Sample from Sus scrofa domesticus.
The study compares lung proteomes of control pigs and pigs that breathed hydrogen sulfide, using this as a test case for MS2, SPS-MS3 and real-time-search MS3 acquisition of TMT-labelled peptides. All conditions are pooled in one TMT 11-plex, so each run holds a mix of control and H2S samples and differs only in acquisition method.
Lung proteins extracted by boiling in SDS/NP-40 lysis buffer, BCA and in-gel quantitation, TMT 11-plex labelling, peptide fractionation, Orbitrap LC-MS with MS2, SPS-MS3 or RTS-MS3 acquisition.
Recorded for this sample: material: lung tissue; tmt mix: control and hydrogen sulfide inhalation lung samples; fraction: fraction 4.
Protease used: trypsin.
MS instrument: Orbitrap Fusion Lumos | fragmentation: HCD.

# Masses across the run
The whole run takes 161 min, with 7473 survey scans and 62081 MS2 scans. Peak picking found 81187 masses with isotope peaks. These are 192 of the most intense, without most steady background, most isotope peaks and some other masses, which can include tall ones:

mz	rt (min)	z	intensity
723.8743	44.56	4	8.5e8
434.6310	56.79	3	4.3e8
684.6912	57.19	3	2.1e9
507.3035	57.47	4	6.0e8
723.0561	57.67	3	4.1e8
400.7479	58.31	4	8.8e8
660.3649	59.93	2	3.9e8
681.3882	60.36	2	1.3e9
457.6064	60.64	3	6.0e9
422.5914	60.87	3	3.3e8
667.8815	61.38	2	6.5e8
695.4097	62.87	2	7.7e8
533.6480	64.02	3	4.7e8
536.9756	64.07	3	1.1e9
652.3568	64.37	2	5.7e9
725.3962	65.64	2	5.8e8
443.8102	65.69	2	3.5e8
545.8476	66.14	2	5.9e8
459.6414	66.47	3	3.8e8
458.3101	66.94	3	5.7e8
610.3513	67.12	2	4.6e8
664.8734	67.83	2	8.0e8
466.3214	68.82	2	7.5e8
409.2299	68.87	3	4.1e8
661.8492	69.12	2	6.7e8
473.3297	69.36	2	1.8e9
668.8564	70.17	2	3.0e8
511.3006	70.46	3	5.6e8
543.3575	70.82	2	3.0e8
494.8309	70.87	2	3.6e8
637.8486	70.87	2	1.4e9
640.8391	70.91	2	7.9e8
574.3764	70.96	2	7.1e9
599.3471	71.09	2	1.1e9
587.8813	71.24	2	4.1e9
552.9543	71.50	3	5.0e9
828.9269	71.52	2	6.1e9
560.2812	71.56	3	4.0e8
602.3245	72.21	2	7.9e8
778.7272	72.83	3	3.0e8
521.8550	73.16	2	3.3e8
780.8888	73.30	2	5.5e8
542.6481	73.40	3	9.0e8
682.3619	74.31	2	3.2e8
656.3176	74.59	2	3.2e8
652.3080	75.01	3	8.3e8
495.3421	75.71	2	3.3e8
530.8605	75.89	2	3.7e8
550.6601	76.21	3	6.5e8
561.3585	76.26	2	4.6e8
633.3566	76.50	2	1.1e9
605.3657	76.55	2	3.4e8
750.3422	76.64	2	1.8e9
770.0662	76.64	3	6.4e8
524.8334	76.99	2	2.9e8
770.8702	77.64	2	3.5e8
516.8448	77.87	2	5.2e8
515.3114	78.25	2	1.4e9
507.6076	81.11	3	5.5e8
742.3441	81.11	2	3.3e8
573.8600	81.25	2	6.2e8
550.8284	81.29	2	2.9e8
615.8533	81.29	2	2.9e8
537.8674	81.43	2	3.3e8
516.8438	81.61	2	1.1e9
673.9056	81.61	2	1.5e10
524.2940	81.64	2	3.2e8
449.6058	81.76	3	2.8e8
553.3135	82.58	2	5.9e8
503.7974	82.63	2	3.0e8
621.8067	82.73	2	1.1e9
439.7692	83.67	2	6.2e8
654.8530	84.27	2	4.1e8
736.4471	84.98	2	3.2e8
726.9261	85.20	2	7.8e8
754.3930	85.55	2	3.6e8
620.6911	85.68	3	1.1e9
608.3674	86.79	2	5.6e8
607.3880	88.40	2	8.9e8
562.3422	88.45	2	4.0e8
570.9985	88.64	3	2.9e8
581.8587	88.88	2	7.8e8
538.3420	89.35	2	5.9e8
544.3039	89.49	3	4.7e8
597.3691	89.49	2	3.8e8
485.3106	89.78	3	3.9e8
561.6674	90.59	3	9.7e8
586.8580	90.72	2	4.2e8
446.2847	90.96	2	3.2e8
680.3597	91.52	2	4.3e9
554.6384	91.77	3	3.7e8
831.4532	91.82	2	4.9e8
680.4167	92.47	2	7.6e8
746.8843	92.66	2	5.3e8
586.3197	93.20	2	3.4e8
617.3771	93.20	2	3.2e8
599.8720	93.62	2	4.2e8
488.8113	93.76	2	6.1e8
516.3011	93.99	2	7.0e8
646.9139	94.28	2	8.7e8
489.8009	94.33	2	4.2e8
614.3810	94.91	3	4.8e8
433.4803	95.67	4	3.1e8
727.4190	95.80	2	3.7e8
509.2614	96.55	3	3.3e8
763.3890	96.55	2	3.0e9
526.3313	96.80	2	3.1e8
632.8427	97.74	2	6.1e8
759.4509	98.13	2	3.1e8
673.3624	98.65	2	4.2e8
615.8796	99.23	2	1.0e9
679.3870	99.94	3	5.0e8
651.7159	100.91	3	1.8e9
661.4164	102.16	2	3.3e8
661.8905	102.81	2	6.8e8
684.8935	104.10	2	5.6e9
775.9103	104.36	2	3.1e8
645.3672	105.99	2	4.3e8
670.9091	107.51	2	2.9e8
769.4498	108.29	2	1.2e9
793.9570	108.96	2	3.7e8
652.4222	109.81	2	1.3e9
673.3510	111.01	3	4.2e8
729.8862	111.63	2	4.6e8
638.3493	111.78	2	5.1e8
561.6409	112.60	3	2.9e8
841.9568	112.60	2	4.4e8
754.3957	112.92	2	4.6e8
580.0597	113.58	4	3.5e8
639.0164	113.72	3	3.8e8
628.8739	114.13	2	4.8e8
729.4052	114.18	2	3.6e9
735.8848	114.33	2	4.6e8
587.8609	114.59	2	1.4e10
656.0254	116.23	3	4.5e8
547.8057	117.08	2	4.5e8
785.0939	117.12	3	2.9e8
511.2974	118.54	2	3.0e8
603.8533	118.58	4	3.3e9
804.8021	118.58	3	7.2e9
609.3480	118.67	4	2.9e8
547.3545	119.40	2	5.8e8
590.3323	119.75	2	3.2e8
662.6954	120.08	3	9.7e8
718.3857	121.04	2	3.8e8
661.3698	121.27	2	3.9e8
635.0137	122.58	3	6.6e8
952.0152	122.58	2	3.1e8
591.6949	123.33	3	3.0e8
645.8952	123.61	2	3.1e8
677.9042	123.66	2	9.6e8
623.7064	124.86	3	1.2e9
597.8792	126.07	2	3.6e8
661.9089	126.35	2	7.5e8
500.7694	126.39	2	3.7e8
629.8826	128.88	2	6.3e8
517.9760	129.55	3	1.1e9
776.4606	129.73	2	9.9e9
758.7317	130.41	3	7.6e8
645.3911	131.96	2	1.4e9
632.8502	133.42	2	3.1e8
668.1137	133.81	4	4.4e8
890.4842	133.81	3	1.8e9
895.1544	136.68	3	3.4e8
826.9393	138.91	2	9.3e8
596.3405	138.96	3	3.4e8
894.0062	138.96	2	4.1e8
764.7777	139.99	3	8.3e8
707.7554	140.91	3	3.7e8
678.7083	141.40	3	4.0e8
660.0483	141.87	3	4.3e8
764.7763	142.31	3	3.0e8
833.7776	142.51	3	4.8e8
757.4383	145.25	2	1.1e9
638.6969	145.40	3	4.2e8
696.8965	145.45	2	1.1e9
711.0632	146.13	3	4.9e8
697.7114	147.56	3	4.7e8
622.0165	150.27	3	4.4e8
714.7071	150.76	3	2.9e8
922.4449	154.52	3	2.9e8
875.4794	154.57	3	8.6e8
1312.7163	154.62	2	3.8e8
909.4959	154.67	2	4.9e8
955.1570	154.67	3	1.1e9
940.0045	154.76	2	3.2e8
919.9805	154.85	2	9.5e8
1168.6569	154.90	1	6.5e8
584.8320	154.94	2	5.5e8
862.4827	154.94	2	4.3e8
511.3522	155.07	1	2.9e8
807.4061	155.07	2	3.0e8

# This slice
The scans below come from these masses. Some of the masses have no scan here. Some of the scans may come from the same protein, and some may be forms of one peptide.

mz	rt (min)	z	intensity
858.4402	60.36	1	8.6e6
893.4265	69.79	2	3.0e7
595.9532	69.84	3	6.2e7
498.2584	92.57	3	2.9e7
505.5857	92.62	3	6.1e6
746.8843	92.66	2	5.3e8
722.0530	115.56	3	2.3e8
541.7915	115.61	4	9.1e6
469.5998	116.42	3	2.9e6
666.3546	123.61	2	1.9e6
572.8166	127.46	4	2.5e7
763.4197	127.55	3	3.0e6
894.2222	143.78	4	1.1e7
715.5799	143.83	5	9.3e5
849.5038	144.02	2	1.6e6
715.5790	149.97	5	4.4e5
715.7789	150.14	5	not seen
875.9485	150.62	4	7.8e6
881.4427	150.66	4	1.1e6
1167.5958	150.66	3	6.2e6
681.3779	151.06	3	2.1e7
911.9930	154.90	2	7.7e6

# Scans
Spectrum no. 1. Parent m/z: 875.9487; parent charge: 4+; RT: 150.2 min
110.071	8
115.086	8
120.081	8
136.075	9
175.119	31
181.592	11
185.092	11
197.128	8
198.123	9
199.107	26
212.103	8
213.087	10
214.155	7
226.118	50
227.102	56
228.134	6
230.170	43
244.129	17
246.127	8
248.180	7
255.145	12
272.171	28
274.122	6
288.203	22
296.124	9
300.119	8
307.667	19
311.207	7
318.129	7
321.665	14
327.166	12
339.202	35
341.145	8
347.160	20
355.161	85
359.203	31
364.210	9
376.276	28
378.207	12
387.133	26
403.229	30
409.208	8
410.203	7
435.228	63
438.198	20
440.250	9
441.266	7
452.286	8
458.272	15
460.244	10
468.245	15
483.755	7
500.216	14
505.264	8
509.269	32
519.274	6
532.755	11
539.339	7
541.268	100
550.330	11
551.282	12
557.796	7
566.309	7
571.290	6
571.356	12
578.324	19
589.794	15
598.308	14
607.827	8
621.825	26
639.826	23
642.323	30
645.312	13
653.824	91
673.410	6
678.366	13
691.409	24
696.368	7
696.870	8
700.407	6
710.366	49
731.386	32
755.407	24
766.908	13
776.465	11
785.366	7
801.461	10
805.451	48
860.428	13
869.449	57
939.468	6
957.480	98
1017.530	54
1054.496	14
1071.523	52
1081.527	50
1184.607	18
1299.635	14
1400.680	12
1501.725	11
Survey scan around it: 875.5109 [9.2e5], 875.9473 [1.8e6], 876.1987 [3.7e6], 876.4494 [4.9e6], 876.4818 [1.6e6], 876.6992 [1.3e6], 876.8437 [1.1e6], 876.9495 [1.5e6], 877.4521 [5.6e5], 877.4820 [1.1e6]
Annotated peaks: 110.071 = immonium H | 175.119 = y1 | 185.092 = int SP | 198.123 = int PQ-CO | 199.107 = int PE-CO | 212.103 = int NP | 213.087 = int PD | 226.118 = int PQ | 227.102 = int PE | 228.134 = int LN | 230.170 = cleaved tag | 246.127 = int C[+57.0215]L-CO | 255.145 = y2-NH3 | 272.171 = y2 | 274.122 = int C[+57.0215]L | 300.119 = int TTD-H2O | 318.129 = int TTD | 321.665 = b3^2+ | 339.202 = int PQL | 341.145 = int DPQ | 355.161 = int PEQ | 359.203 = y3 | 378.207 = b4^2+ | 387.133 = int PEC[+57.0215] | 435.228 = b5^2+ | 438.198 = int PDPQ | 441.266 = b2-CH4SO | 452.286 = int PQLI | 458.272 = y4 | 468.245 = int IPEQ | 483.755 = b6^2+ | 500.216 = int PEC[+57.0215]L | 505.264 = b2 | 532.755 = b7-NH3^2+ | 541.268 = b7^2+ | 551.282 = int PDPQL | 571.356 = y5 | 578.324 = b3-CH4SO | 589.794 = b8^2+ | 642.323 = b3 | 645.312 = b9-NH3^2+ | 653.824 = b9^2+ | 691.409 = b4-CH4SO | 710.366 = b10^2+ | 731.386 = y6 | 755.407 = b4 | 766.908 = b11^2+ | 805.451 = b5-CH4SO | 860.428 = y7 | 869.449 = b5 | 939.468 = y8-H2O | 957.480 = y8 | 1017.530 = b7-CH4SO | 1054.496 = y9-NH3 | 1071.523 = y9 | 1081.527 = b7 | 1184.607 = y10 | 1299.635 = y11 | 1400.680 = y12 | 1501.725 = y13
Possible peptides:
  [+229.1629]-M[+15.9949]QHLNPDPQLIPEQITTDINPEC[+57.0215]LVSPR, 99%
From: FERM domain containing kindlin 2 (FERMT2, A0A8D0MDH7)

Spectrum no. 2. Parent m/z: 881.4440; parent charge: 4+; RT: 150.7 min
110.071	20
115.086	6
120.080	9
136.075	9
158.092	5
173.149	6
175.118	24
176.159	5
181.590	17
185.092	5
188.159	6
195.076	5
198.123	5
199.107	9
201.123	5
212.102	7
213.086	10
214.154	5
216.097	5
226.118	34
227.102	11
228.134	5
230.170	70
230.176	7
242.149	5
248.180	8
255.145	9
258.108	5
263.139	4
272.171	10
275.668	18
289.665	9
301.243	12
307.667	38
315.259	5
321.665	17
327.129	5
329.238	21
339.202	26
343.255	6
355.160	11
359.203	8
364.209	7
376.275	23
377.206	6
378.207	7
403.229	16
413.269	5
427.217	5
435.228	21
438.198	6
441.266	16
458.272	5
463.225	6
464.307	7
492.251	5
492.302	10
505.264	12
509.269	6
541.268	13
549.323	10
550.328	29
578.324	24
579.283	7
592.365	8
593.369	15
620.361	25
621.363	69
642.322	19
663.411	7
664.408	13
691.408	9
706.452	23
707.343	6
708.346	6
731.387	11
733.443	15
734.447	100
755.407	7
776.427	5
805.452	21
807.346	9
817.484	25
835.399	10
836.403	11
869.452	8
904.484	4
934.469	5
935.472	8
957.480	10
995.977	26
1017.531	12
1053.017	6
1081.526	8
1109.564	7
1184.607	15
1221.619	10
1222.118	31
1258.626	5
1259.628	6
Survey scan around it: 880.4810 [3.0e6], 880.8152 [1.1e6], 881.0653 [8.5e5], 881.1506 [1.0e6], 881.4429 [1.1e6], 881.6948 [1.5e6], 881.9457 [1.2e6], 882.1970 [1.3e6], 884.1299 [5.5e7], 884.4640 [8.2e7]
Against scan 1, the neutral mass is about 21.98 Da heavier. Shared peaks include that scan's b7^2+, y1, y2, y3, y4, y6, y8 and y10.
Annotated peaks: 110.071 = immonium H | 158.092 = y1-NH3 | 175.118 = y1 | 230.170 = cleaved tag | 255.145 = y2-NH3 | 272.171 = y2 | 321.665 = b3^2+ | 327.129 = int NPD | 339.202 = int PQL | 359.203 = y3 | 377.206 = b1 | 378.207 = b4^2+ | 435.228 = b5^2+ | 438.198 = int PDPQ | 441.266 = b2-CH4SO | 458.272 = y4 | 505.264 = b2 | 541.268 = b7^2+ | 578.324 = b3-CH4SO | 642.322 = b3 | 691.408 = b4-CH4SO | 731.387 = y6 | 755.407 = b4 | 805.452 = b5-CH4SO | 869.452 = b5 | 957.480 = y8 | 995.977 = y17^2+ | 1017.531 = b7-CH4SO | 1081.526 = b7 | 1184.607 = y10 | 1221.619 = y21^2+
Possible peptides:
  [+229.1629]-M[+15.9949]QHLNPDPQLIPEQITTDINPEC[+57.0215]LVSPR with a sodium ion in place of a proton (+21.982 Da); the site is not settled, 90%
From: FERM domain containing kindlin 2 (FERMT2, A0A8D0MDH7)

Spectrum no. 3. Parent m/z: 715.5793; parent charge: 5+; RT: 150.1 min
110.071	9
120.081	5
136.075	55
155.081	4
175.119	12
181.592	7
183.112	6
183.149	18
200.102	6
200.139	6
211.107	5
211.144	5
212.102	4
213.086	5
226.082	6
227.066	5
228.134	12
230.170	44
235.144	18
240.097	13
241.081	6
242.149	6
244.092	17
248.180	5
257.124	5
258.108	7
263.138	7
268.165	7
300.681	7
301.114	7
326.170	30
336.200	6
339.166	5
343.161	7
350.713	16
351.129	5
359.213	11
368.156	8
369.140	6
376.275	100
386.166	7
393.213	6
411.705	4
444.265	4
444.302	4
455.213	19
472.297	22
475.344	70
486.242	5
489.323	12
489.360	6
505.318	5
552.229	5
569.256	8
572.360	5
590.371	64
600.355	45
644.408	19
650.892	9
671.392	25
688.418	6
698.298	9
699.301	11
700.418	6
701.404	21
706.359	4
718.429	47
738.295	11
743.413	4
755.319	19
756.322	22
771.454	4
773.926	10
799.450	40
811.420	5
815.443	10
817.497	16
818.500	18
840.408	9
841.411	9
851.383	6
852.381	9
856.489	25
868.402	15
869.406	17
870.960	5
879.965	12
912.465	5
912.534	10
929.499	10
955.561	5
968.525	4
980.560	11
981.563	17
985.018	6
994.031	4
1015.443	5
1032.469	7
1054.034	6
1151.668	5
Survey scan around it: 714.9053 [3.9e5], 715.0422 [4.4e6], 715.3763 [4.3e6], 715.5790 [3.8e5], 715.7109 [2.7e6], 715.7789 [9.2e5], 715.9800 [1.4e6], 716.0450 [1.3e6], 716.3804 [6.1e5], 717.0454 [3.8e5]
Annotated peaks: 175.119 = y1 | 230.170 = cleaved tag | 359.213 = b1 | 444.302 = a2 | 472.297 = b2 | 572.360 = a3 | 600.355 = b3 | 644.408 = y6 | 650.892 = y10^2+ | 671.392 = b4 | 771.454 = a5 | 773.926 = y12^2+ | 799.450 = b5 | 856.489 = y8 | 912.534 = b6
Possible peptides:
  [+229.1629]-ELQAQLQEQQVQVEM[+15.9949]DMSK[+229.1629]PDLTAALR, 75%
  [+229.1629]-ELQAQLQEQQVQVEMDM[+15.9949]SK[+229.1629]PDLTAALR, 10%
Positional isomers that this scan does not fully resolve.
From: Desmin (DES, P02540)

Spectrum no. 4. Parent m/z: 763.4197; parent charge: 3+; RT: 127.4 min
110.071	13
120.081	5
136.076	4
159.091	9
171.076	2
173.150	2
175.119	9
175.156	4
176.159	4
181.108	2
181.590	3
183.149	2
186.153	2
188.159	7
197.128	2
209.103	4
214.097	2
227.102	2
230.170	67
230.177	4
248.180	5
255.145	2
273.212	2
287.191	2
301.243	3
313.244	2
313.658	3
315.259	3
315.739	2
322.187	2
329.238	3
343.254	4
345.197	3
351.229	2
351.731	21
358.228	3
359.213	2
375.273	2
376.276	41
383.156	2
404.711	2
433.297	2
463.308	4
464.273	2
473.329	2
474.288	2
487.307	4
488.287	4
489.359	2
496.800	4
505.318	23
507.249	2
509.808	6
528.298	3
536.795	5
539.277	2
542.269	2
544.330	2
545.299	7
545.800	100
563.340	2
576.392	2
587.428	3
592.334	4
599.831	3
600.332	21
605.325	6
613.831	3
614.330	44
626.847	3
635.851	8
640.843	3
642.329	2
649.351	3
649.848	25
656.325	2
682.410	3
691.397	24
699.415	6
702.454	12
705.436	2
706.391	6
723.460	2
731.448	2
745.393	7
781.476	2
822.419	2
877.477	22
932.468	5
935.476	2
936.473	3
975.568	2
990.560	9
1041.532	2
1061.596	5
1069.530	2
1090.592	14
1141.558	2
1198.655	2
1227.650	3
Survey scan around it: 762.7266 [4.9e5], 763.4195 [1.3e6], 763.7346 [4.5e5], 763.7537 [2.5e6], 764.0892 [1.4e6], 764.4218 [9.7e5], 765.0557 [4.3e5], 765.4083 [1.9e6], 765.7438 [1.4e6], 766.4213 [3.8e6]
Annotated peaks: 110.071 = immonium H | 159.091 = immonium W | 181.108 = int HA-CO | 209.103 = int HA | 230.170 = cleaved tag | 322.187 = int HAL | 351.731 = b2^2+ | 376.276 = y1 | 487.307 = y2-H2O | 488.287 = b4^2+ | 505.318 = y2 | 536.795 = b5-H2O^2+ | 545.800 = b5^2+ | 587.428 = b1 | 599.831 = y7^2+ | 605.325 = b6-H2O^2+ | 614.330 = b6^2+ | 640.843 = b7-H2O^2+ | 649.848 = b7^2+ | 691.397 = y3 | 702.454 = b2 | 706.391 = b8^2+ | 877.477 = y4 | 975.568 = b4 | 990.560 = y5 | 1061.596 = y6 | 1090.592 = b5 | 1198.655 = y7 | 1227.650 = b6
Possible peptides:
  [+229.1629]-K[+229.1629]DWSDHALWWEK[+229.1629], 99%
From: FERM domain containing kindlin 2 (FERMT2, A0A8D0MDH7)

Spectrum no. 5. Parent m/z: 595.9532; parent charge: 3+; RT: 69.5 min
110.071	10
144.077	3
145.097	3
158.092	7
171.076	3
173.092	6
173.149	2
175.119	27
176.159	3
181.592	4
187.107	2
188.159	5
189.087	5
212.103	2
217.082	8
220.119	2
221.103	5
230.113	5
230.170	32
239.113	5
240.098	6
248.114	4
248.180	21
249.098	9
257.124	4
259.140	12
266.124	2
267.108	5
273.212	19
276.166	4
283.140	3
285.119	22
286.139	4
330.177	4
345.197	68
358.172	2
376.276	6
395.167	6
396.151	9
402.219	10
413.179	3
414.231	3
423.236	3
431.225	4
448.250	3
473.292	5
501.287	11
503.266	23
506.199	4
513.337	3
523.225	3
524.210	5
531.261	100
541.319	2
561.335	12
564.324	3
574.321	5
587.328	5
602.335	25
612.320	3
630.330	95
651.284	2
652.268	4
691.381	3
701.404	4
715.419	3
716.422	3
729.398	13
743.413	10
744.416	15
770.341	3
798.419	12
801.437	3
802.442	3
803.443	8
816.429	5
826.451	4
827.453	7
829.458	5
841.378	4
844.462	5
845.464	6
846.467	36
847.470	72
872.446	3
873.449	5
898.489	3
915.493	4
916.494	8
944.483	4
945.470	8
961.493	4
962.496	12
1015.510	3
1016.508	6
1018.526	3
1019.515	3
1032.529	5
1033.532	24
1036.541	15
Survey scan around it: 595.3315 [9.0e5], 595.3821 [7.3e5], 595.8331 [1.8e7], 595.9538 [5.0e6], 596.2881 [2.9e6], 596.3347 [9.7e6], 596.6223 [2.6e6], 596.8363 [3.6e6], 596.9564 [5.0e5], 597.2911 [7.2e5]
Annotated peaks: 110.071 = immonium H | 145.097 = int AT-CO | 173.092 = int AT | 187.107 = int VS | 189.087 = int SE-CO | 212.103 = int TQ-H2O | 217.082 = int SE | 230.113 = int TQ | 230.170 = cleaved tag | 257.124 = int QQ | 266.124 = int QH | 267.108 = y2-H2O | 285.119 = y2 | 286.139 = int GEV | 345.197 = b1 | 358.172 = int TQQ | 395.167 = y3-H2O | 396.151 = y3-NH3 | 402.219 = b2 | 413.179 = y3 | 503.266 = a3 | 523.225 = y4-H2O | 524.210 = y4-NH3 | 531.261 = b3 | 602.335 = a4 | 612.320 = b4-H2O | 630.330 = b4 | 651.284 = y5-H2O | 652.268 = y5-NH3 | 701.404 = a5 | 729.398 = b5 | 770.341 = y6 | 798.419 = b6-H2O | 816.429 = b6 | 841.378 = y7 | 945.470 = b7 | 1016.508 = b8
Possible peptides:
  [+229.1629]-DGEVVSEATQQQHE, 99%
From: Desmin (DES, P02540)

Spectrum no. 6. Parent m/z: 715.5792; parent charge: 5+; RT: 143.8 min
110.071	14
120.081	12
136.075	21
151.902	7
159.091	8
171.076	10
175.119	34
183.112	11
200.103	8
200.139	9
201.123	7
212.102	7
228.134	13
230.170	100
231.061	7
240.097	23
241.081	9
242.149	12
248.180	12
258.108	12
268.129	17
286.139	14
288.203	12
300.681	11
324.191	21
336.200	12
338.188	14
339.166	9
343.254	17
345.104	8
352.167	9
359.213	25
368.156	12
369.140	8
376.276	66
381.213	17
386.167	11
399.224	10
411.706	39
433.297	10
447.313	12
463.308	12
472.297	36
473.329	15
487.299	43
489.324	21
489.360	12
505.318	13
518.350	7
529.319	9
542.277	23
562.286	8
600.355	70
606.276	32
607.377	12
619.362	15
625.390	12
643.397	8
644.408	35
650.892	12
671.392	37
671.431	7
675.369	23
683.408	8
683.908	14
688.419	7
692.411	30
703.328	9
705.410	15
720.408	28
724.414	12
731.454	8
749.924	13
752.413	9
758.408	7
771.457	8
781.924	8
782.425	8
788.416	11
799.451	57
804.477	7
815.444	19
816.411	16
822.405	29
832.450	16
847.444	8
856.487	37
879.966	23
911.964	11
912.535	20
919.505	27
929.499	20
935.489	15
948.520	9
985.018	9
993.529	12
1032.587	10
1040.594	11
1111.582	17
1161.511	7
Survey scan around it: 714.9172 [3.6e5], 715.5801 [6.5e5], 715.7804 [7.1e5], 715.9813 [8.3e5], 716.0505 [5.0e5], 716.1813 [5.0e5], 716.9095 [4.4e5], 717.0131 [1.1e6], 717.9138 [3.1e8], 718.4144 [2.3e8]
Annotated peaks: 175.119 = y1 | 230.170 = cleaved tag | 288.203 = y2 | 359.213 = b1 | 368.156 = int QEQ-H2O | 386.167 = int QEQ | 472.297 = b2 | 600.355 = b3 | 607.377 = y9^2+ | 643.397 = a4 | 644.408 = y6 | 650.892 = y10^2+ | 671.392 = b4 | 692.411 = y11-CH4SO^2+ | 724.414 = y11^2+ | 749.924 = y12-CH4SO^2+ | 771.457 = a5 | 781.924 = y12^2+ | 782.425 = b5-NH3 | 799.451 = b5 | 815.444 = y13-CH4SO^2+ | 847.444 = y13^2+ | 856.487 = y8 | 879.966 = y14-CH4SO^2+ | 911.964 = y14^2+ | 912.535 = b6 | 1040.594 = b7
Possible peptides:
  [+229.1629]-ELQAQLQEQQVQVEMDM[+15.9949]SK[+229.1629]PDLTAALR, 98%
From: Desmin (DES, P02540)
Likely co-fragmented peptide: [+229.1629]-GAM[+15.9949]GIM[+15.9949]LVYDITNEK[+229.1629]/3 at m/z 715.72, with 376.276 = y1 | 505.318 = y2 | 562.286 = b4 | 619.362 = y3 | 675.369 = b5 | 720.408 = y4 | 822.405 = b6 | 935.489 = b7 | 948.520 = y6 | 1111.582 = y7

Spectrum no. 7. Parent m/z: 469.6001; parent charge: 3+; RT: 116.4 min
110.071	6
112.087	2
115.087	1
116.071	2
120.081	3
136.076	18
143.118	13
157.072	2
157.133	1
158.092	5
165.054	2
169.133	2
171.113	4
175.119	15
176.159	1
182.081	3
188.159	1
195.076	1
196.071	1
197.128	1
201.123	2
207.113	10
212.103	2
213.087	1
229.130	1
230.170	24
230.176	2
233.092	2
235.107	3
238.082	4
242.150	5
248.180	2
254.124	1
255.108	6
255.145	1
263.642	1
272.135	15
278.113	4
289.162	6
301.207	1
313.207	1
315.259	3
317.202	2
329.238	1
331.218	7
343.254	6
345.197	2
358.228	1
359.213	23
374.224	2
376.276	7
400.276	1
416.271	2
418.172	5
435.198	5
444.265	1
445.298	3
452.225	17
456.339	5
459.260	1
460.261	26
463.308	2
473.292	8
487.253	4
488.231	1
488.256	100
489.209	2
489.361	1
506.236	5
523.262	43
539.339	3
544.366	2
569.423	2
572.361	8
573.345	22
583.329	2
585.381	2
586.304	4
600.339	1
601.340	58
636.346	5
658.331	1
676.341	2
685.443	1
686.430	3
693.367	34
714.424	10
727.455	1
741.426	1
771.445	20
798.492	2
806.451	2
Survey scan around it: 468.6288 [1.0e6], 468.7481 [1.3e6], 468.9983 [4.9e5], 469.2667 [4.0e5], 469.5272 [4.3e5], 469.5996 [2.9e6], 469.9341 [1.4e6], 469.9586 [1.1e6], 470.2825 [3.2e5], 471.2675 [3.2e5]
Annotated peaks: 112.087 = immonium R-NH3 | 136.076 = immonium Y | 143.118 = int IG-CO | 158.092 = y1-NH3 | 171.113 = int IG | 175.119 = y1 | 207.113 = int AY-CO | 230.170 = cleaved tag | 235.107 = int AY | 242.150 = int GIA | 272.135 = y2-NH3 | 278.113 = int YN | 289.162 = y2 | 331.218 = a1 | 359.213 = b1 | 435.198 = y3-NH3 | 452.225 = y3 | 460.261 = a2 | 488.256 = b2 | 506.236 = y4-NH3 | 523.262 = y4 | 573.345 = a3 | 583.329 = b3-H2O | 601.340 = b3 | 636.346 = y5 | 676.341 = y6-NH3 | 686.430 = a4 | 693.367 = y6 | 714.424 = b4 | 771.445 = b5 | 806.451 = y7
Possible peptides:
  [+229.1629]-EELIGIAYNR, 99%
From: FERM domain containing kindlin 2 (FERMT2, A0A8D0MDH7)

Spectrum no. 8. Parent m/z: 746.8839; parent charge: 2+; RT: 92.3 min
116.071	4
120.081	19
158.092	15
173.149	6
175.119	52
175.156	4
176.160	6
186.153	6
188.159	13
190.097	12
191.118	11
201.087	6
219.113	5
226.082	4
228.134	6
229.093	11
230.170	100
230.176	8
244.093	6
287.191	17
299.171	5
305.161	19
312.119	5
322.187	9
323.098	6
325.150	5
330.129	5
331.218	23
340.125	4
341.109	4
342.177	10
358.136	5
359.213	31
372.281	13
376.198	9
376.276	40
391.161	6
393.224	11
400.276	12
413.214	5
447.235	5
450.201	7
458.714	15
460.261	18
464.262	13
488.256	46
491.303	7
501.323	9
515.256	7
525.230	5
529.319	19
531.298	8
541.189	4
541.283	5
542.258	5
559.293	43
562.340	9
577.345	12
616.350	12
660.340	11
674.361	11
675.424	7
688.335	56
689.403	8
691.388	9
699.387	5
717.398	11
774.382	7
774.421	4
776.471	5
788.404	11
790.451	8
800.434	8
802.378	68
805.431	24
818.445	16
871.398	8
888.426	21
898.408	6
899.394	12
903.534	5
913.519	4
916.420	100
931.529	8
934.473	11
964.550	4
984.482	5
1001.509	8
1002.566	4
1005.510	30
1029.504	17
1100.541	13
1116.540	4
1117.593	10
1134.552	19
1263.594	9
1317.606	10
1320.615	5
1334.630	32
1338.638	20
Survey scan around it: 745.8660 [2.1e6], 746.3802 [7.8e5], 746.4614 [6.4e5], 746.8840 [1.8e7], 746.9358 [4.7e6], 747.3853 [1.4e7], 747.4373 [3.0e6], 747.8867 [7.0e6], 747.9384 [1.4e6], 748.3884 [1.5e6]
Annotated peaks: 120.081 = immonium F | 158.092 = y1-NH3 | 175.119 = y1 | 191.118 = int AF-CO | 201.087 = int EA | 219.113 = int AF | 226.082 = int EN-H2O | 228.134 = int NL | 229.093 = int NN | 230.170 = cleaved tag | 244.093 = int EN | 299.171 = int NLA | 305.161 = y2-NH3 | 312.119 = int EAE-H2O | 322.187 = y2 | 330.129 = int EAE | 331.218 = a1 | 340.125 = int ENN-H2O | 342.177 = int NNL | 358.136 = int ENN | 359.213 = b1 | 376.198 = y3-NH3 | 393.224 = y3 | 413.214 = int NNLA | 447.235 = y4-NH3 | 460.261 = a2 | 464.262 = y4 | 488.256 = b2 | 531.298 = a3 | 541.283 = b3-H2O | 559.293 = b3 | 577.345 = y5 | 660.340 = a4 | 674.361 = y6-NH3 | 688.335 = b4 | 691.388 = y6 | 774.382 = a5 | 788.404 = y7-NH3 | 802.378 = b5 | 805.431 = y7 | 888.426 = a6 | 898.408 = b6-H2O | 899.394 = b6-NH3 | 916.420 = b6 | 934.473 = y8 | 1001.509 = a7 | 1005.510 = y9 | 1029.504 = b7 | 1100.541 = b8 | 1116.540 = y10-H2O | 1134.552 = y10
Possible peptides:
  [+229.1629]-EEAENNLAAFR, 99%
From: Desmin (DES, P02540)
Likely co-fragmented peptide: [+229.1629]-GLESTTLADK[+229.1629]/2 at m/z 746.94, with 376.276 = y1 | 400.276 = b2 | 491.303 = y2 | 529.319 = b3 | 562.340 = y3 | 616.350 = b4 | 675.424 = y4 | 717.398 = b5 | 776.471 = y5 | 818.445 = b6 | 931.529 = b7 | 964.550 = y7 | 1002.566 = b8 | 1117.593 = b9

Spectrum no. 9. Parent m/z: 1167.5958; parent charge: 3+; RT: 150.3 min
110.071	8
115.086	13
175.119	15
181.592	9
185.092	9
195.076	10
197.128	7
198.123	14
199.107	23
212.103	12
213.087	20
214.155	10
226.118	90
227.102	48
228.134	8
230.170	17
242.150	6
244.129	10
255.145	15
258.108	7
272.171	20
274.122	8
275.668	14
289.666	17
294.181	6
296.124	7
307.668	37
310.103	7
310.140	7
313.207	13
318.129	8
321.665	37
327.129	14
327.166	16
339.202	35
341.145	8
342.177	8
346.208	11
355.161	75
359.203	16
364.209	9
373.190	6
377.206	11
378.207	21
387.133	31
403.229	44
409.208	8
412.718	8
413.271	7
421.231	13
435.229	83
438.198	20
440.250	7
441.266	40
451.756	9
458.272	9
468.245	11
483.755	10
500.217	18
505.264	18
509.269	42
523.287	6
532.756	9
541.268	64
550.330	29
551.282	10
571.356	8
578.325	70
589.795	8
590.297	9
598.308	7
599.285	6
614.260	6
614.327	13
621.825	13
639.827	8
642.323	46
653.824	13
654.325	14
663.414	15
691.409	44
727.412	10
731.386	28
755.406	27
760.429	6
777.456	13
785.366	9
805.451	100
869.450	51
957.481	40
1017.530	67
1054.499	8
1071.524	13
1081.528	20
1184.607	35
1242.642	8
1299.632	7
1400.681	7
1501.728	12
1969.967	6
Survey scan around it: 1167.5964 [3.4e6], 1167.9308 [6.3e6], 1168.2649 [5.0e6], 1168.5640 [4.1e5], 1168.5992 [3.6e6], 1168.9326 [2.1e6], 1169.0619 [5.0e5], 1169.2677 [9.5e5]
The same neutral mass as scan 1, in a different charge state and at about the same time. Shared peaks include scan 1's y5, y6, y8, y9, y10, y11, y12 and y13.
Annotated peaks: 110.071 = immonium H | 175.119 = y1 | 230.170 = cleaved tag | 255.145 = y2-NH3 | 272.171 = y2 | 310.140 = int PDP | 318.129 = int TTD | 321.665 = b3^2+ | 327.129 = int NPD | 339.202 = int PQL | 341.145 = int DPQ | 342.177 = y3-NH3 | 355.161 = int PEQ | 359.203 = y3 | 373.190 = int C[+57.0215]LV | 377.206 = b1 | 378.207 = b4^2+ | 387.133 = int PEC[+57.0215] | 435.229 = b5^2+ | 438.198 = int PDPQ | 441.266 = b2-CH4SO | 458.272 = y4 | 468.245 = int IPEQ | 483.755 = b6^2+ | 500.217 = int PEC[+57.0215]L | 505.264 = b2 | 532.756 = b7-NH3^2+ | 541.268 = b7^2+ | 551.282 = int PDPQL | 571.356 = y5 | 578.325 = b3-CH4SO | 589.795 = b8^2+ | 590.297 = b8^2+ M+1 | 599.285 = int PEC[+57.0215]LV | 614.327 = a3 | 642.323 = b3 | 653.824 = b9^2+ | 654.325 = b9^2+ M+1 | 691.409 = b4-CH4SO | 727.412 = a4 | 731.386 = y6 | 755.406 = b4 | 805.451 = b5-CH4SO | 869.450 = b5 | 957.481 = y8 | 1017.530 = b7-CH4SO | 1054.499 = y9-NH3 | 1071.524 = y9 | 1081.528 = b7 | 1184.607 = y10 | 1242.642 = b9-CH4SO | 1299.632 = y11 | 1400.681 = y12 | 1501.728 = y13
Possible peptides:
  [+229.1629]-M[+15.9949]QHLNPDPQLIPEQITTDINPEC[+57.0215]LVSPR, 99%
From: FERM domain containing kindlin 2 (FERMT2, A0A8D0MDH7)

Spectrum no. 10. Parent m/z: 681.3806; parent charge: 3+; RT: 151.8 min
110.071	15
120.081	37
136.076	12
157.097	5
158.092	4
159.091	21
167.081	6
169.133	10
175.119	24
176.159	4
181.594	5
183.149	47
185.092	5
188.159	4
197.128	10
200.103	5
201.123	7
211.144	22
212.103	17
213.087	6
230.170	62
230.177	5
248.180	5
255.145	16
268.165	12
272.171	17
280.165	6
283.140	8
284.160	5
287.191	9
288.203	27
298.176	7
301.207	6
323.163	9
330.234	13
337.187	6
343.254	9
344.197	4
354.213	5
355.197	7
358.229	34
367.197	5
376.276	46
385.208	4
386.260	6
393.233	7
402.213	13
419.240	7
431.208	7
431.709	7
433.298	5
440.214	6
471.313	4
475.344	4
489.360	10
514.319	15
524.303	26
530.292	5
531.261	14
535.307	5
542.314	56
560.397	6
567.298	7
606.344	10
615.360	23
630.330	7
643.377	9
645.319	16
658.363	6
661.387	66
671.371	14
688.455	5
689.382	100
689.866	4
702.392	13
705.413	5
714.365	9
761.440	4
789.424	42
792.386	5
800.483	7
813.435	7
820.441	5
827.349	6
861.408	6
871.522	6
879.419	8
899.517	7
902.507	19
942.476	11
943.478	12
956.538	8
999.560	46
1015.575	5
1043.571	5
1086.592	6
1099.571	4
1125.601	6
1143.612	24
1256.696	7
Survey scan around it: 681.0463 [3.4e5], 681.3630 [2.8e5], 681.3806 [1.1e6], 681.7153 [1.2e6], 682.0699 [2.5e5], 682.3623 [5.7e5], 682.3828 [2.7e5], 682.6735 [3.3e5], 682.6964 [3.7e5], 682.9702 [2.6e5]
Annotated peaks: 120.081 = immonium F | 157.097 = int PS-CO | 158.092 = y1-NH3 | 167.081 = int PS-H2O | 169.133 = int PV-CO | 175.119 = y1 | 183.149 = int PL-CO | 185.092 = int PS | 197.128 = int PV | 201.123 = int LS | 211.144 = int PL | 230.170 = cleaved tag | 255.145 = y2-NH3 | 268.165 = int PLG | 272.171 = y2 | 280.165 = int SPL-H2O | 284.160 = int SPV | 287.191 = b1 | 298.176 = int SPL | 330.234 = a2 | 344.197 = int PVF | 355.197 = int PLGS | 358.229 = b2 | 385.208 = int SPLS | 402.213 = y3-NH3 | 419.240 = y3 | 514.319 = a4 | 524.303 = b4-H2O | 542.314 = b4 | 615.360 = y5 | 661.387 = a5 | 671.371 = b5-H2O | 689.382 = b5 | 702.392 = y6 | 789.424 = y7 | 871.522 = a7 | 899.517 = b7 | 902.507 = y8 | 956.538 = b8 | 999.560 = y9 | 1015.575 = a9 | 1043.571 = b9 | 1086.592 = y10 | 1125.601 = y11-H2O | 1143.612 = y11 | 1256.696 = y12
Possible peptides:
  [+229.1629]-GAPSFPLGSPLSSPVFPR, 99%
From: Desmin (DES, P02540)

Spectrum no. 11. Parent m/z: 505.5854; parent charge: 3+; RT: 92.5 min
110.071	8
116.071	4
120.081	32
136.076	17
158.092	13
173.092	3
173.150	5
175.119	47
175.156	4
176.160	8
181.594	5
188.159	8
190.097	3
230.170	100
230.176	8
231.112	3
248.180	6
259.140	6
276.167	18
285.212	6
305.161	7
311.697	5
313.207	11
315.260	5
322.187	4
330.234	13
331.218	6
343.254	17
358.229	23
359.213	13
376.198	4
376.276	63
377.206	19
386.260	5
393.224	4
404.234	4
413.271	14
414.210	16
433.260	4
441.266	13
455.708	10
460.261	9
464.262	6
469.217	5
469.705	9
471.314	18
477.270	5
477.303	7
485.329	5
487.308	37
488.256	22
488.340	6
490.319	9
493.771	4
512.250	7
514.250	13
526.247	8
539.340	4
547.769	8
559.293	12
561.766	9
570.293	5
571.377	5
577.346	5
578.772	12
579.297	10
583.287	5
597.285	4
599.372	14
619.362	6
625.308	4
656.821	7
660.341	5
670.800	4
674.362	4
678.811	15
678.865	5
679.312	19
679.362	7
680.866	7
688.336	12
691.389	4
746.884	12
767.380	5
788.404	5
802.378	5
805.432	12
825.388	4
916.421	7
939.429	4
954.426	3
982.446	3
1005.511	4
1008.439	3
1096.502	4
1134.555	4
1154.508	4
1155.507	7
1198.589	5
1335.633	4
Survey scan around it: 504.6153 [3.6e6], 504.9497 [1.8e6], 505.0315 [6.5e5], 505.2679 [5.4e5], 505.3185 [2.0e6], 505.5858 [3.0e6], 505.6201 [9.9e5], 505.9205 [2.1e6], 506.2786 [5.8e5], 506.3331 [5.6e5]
Relative to scan 8, this peptide measures about 21.98 Da heavier. Recurring here: scan 8's b3, y1, y2, y3, y4, y5, y6 and y7.
Annotated peaks: 120.081 = immonium F | 158.092 = y1-NH3 | 175.119 = y1 | 230.170 = cleaved tag | 305.161 = y2-NH3 | 322.187 = y2 | 331.218 = a1 | 359.213 = b1 | 376.198 = y3-NH3 | 393.224 = y3 | 460.261 = a2 | 464.262 = y4 | 488.256 = b2 | 514.250 = y9^2+ | 559.293 = b3 | 577.346 = y5 | 578.772 = y10^2+ | 674.362 = y6-NH3 | 691.389 = y6 | 788.404 = y7-NH3 | 805.432 = y7 | 939.429 = y8-NH3
Possible peptides:
  [+229.1629]-EEAENNLAAFR + a sodium ion in place of a proton (+21.982 Da) (site open), 90%
From: Desmin (DES, P02540)

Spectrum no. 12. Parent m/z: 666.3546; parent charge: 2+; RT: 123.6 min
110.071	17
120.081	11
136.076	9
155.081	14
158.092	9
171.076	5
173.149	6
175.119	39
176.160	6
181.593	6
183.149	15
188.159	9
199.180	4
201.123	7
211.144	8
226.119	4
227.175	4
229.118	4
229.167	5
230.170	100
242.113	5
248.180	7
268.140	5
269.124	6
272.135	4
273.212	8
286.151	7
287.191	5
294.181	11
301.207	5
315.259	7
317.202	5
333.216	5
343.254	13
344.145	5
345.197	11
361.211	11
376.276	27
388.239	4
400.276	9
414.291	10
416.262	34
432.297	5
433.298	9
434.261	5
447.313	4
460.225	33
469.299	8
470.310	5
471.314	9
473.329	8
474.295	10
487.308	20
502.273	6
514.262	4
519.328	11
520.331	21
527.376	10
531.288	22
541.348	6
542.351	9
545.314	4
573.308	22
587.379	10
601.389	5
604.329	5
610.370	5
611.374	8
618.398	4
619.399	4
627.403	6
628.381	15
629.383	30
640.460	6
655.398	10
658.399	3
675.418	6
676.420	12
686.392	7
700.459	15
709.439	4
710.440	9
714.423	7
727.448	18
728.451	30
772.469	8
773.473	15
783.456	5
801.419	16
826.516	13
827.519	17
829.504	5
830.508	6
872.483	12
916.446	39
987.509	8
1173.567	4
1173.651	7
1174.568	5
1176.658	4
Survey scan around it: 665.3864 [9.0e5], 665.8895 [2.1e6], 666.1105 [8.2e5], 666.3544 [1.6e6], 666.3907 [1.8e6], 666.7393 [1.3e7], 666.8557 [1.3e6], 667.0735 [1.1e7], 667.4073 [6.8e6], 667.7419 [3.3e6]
Annotated peaks: 158.092 = y1-NH3 | 175.119 = y1 | 230.170 = cleaved tag | 286.151 = y2-NH3 | 317.202 = a1 | 344.145 = int LDD | 345.197 = b1 | 416.262 = y3 | 460.225 = b2 | 514.262 = y4-NH3 | 531.288 = y4 | 545.314 = a3 | 573.308 = b3 | 658.399 = a4 | 686.392 = b4 | 801.419 = b5 | 872.483 = y7 | 916.446 = b6 | 987.509 = y8
Possible peptides:
  [+229.1629]-DN[+0.9840]LLDDLQR, 99%
From: Desmin (DES, P02540)

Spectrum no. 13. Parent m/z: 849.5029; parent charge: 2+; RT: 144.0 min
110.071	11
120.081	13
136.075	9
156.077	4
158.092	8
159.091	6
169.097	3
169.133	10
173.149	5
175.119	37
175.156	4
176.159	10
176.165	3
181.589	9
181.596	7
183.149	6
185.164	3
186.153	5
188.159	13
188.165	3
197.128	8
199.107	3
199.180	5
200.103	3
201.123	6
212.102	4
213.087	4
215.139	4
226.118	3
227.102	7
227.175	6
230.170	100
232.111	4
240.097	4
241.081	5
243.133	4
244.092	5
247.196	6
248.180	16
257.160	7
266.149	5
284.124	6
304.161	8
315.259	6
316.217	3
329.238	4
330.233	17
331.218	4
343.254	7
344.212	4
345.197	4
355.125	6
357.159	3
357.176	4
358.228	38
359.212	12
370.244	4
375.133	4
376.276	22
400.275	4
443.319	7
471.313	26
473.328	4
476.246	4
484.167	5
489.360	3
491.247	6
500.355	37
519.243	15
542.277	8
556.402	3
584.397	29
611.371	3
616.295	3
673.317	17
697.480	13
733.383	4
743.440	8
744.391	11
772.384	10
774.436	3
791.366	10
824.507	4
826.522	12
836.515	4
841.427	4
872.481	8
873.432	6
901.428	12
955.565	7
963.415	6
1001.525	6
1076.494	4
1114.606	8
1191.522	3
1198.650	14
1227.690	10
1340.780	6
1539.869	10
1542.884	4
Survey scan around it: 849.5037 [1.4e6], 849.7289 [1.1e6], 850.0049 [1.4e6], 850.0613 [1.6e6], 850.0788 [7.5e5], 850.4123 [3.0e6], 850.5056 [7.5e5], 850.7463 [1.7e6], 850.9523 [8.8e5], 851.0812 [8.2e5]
Annotated peaks: 158.092 = y1-NH3 | 175.119 = y1 | 230.170 = cleaved tag | 257.160 = y2-NH3 | 330.233 = a1 | 357.176 = int QDL | 358.228 = b1 | 370.244 = y3-NH3 | 443.319 = a2 | 471.313 = b2 | 500.355 = y4 | 556.402 = a3 | 584.397 = b3 | 697.480 = b4 | 743.440 = y6 | 826.522 = b5 | 872.481 = y7 | 955.565 = b6 | 1001.525 = y8 | 1114.606 = y9 | 1198.650 = b8 | 1227.690 = y10 | 1340.780 = y11
Possible peptides:
  [+229.1629]-QLLLEEQDLLVR, 99%
From: Trichoplein keratin filament-binding protein (A0A8D1JDZ3)
Likely co-fragmented peptide: [+229.1629]-EC[+57.0215]PGVEPVC[+57.0215]VDLGDWEATER/3 at m/z 849.73, with 304.161 = y2 | 476.246 = y4 | 519.243 = b2 | 616.295 = b3 | 673.317 = b4 | 772.384 = b5 | 791.366 = y6 | 901.428 = b6 | 963.415 = y8 | 1076.494 = y9 | 1191.522 = y10

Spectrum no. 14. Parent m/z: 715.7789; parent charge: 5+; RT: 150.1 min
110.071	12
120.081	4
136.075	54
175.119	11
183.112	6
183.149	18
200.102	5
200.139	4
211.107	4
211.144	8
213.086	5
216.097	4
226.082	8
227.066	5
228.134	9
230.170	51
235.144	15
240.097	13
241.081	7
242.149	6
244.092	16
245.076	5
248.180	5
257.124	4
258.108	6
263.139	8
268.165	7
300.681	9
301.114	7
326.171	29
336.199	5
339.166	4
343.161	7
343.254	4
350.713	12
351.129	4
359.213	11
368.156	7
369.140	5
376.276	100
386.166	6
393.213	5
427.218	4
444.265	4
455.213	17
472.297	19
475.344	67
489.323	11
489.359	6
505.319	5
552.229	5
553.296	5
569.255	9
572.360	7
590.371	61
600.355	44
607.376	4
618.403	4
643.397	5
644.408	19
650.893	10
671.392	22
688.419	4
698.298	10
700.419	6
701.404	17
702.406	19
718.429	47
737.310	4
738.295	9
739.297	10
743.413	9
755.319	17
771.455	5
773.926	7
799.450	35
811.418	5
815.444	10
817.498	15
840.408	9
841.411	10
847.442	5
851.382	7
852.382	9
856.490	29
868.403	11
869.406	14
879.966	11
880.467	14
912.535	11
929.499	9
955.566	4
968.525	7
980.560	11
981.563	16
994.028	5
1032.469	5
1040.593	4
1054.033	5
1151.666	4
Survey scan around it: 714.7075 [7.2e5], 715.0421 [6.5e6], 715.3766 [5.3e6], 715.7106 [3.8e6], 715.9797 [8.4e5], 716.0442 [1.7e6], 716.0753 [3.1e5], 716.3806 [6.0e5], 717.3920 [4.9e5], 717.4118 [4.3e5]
Annotated peaks: 175.119 = y1 | 230.170 = cleaved tag | 359.213 = b1 | 472.297 = b2 | 572.360 = a3 | 600.355 = b3 | 607.376 = y9^2+ | 643.397 = a4 | 644.408 = y6 | 650.893 = y10^2+ | 671.392 = b4 | 771.455 = a5 | 773.926 = y12^2+ | 799.450 = b5 | 815.444 = y13-CH4SO^2+ | 847.442 = y13^2+ | 856.490 = y8 | 912.535 = b6 | 1040.593 = b7
Possible peptides:
  [+229.1629]-ELQAQLQEQQVQVEM[+15.9949]DMSK[+229.1629]PDLTAALR via the M+1 peak, 85%
  [+229.1629]-ELQAQLQEQQVQVEMDM[+15.9949]SK[+229.1629]PDLTAALR via the M+1 peak, 10%
Positional isomers that this scan does not fully resolve.
From: Desmin (DES, P02540)

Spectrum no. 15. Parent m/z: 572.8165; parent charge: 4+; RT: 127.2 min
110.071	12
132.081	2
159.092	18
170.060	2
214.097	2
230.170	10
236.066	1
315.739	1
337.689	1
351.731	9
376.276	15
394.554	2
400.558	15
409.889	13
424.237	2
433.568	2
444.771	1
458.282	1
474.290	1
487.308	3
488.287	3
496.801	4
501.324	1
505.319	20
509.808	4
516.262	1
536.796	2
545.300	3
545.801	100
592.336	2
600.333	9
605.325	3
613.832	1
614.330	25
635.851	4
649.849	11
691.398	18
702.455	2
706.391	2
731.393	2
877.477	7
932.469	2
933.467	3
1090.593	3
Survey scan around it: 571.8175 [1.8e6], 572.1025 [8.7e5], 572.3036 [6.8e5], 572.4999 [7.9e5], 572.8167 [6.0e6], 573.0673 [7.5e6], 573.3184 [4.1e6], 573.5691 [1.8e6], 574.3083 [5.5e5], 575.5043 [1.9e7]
The same neutral mass as scan 4, at another charge and at about the same time. Shared peaks include scan 4's b5^2+, b6^2+, b7^2+, b8^2+, y1, y2, y3 and y4.
Annotated peaks: 110.071 = immonium H | 159.092 = immonium W | 230.170 = cleaved tag | 337.689 = y3-NH3^2+ | 351.731 = b2^2+ | 376.276 = y1 | 409.889 = b6^3+ | 433.568 = b7^3+ | 444.771 = b3^2+ | 487.308 = y2-H2O | 488.287 = b4^2+ | 505.319 = y2 | 536.796 = b5-H2O^2+ | 545.801 = b5^2+ | 605.325 = b6-H2O^2+ | 614.330 = b6^2+ | 649.849 = b7^2+ | 691.398 = y3 | 702.455 = b2 | 706.391 = b8^2+ | 877.477 = y4 | 1090.593 = b5
Possible peptides:
  [+229.1629]-K[+229.1629]DWSDHALWWEK[+229.1629], 99%
From: FERM domain containing kindlin 2 (FERMT2, A0A8D0MDH7)

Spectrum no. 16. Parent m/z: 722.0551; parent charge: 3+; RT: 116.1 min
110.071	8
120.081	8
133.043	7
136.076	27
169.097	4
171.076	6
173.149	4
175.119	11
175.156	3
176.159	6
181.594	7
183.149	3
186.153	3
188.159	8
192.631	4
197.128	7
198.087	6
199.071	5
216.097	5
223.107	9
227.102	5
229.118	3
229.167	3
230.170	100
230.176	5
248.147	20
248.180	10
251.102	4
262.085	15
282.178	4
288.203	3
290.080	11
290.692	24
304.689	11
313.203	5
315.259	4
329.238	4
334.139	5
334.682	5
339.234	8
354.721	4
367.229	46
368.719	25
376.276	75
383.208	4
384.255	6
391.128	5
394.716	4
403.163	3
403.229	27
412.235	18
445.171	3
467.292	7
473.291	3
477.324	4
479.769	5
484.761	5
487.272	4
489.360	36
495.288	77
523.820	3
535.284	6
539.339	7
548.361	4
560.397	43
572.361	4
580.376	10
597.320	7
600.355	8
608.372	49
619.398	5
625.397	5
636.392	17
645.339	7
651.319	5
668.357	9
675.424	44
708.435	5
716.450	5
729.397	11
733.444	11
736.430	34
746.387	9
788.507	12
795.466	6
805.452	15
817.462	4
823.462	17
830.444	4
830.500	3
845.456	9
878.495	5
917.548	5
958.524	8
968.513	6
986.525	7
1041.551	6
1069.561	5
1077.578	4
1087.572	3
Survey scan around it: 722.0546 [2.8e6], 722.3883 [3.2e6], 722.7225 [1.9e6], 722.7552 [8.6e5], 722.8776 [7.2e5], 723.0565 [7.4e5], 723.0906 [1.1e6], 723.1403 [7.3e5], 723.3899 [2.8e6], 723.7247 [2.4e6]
Annotated peaks: 110.071 = immonium H | 133.043 = immonium C(cam) | 136.076 = immonium Y | 198.087 = int QS-H2O | 216.097 = int QS | 223.107 = int SY-CO | 229.118 = int ID | 230.170 = cleaved tag | 248.147 = b2^2+ | 251.102 = int SY | 262.085 = int TC[+57.0215] | 290.080 = int C[+57.0215]E | 304.689 = b3^2+ | 339.234 = a1 | 367.229 = b1 | 368.719 = b4^2+ | 376.276 = y1 | 391.128 = int TC[+57.0215]E | 403.163 = int C[+57.0215]EI | 403.229 = b5-H2O^2+ | 412.235 = b5^2+ | 467.292 = a2 | 484.761 = b6-H2O^2+ | 489.360 = y2 | 495.288 = b2 | 535.284 = b7-H2O^2+ | 560.397 = y3 | 580.376 = a3 | 608.372 = b3 | 675.424 = y4 | 708.435 = a4 | 736.430 = b4 | 788.507 = y5 | 795.466 = a5 | 805.452 = b5-H2O | 823.462 = b5 | 917.548 = y6 | 958.524 = a6 | 968.513 = b6-H2O | 986.525 = b6 | 1069.561 = b7-H2O | 1077.578 = y7 | 1087.572 = b7
Possible peptides:
  [+229.1629]-HQIQSYTC[+57.0215]EIDALK[+229.1629], 99%
From: Desmin (DES, P02540)

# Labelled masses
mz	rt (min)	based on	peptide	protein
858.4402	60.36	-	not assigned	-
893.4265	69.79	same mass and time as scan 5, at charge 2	[+229.1629]-DGEVVSEATQQQHE	DES
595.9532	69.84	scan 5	[+229.1629]-DGEVVSEATQQQHE	DES
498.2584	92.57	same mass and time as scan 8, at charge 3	[+229.1629]-EEAENNLAAFR	DES
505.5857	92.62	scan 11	[+229.1629]-EEAENNLAAFR with a sodium ion in place of a proton (+21.982 Da) (unlocalised)	DES
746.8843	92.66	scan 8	[+229.1629]-EEAENNLAAFR	DES
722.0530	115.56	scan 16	[+229.1629]-HQIQSYTC[+57.0215]EIDALK[+229.1629]	DES
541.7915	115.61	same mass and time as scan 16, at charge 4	[+229.1629]-HQIQSYTC[+57.0215]EIDALK[+229.1629]	DES
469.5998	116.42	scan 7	[+229.1629]-EELIGIAYNR	FERMT2
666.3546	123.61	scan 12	[+229.1629]-DN[+0.9840]LLDDLQR	DES
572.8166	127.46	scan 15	[+229.1629]-K[+229.1629]DWSDHALWWEK[+229.1629]	FERMT2
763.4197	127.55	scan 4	[+229.1629]-K[+229.1629]DWSDHALWWEK[+229.1629]	FERMT2
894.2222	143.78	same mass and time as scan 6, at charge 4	[+229.1629]-ELQAQLQEQQVQVEMDM[+15.9949]SK[+229.1629]PDLTAALR	DES
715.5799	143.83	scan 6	[+229.1629]-ELQAQLQEQQVQVEMDM[+15.9949]SK[+229.1629]PDLTAALR	DES
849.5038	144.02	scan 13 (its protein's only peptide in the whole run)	[+229.1629]-QLLLEEQDLLVR	Trichoplein keratin filament-binding protein (A0A8D1JDZ3) (rests on one peptide)
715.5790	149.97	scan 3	[+229.1629]-ELQAQLQEQQVQVEM[+15.9949]DMSK[+229.1629]PDLTAALR (site uncertain)	DES
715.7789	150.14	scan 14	[+229.1629]-ELQAQLQEQQVQVEM[+15.9949]DMSK[+229.1629]PDLTAALR via the M+1 peak (site uncertain)	DES
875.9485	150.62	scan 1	[+229.1629]-M[+15.9949]QHLNPDPQLIPEQITTDINPEC[+57.0215]LVSPR	FERMT2
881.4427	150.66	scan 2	[+229.1629]-M[+15.9949]QHLNPDPQLIPEQITTDINPEC[+57.0215]LVSPR + a sodium ion in place of a proton (+21.982 Da) (site open)	FERMT2
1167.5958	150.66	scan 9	[+229.1629]-M[+15.9949]QHLNPDPQLIPEQITTDINPEC[+57.0215]LVSPR	FERMT2
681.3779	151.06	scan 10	[+229.1629]-GAPSFPLGSPLSSPVFPR	DES
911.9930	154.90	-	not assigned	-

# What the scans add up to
- Scans 1, 2, 4, 7, 9 and 15: 3 peptides of FERM domain containing kindlin 2 (FERMT2, A0A8D0MDH7). These scans cover residues 145-156, 598-625 and 698-707 of its 795 residues.
- Scans 3, 5, 6, 8, 10, 11, 12, 14 and 16: 6 peptides of Desmin (DES, P02540). These scans cover residues 20-37, 182-190, 203-213, 250-276, 327-340 and 456-469 of its 471 residues.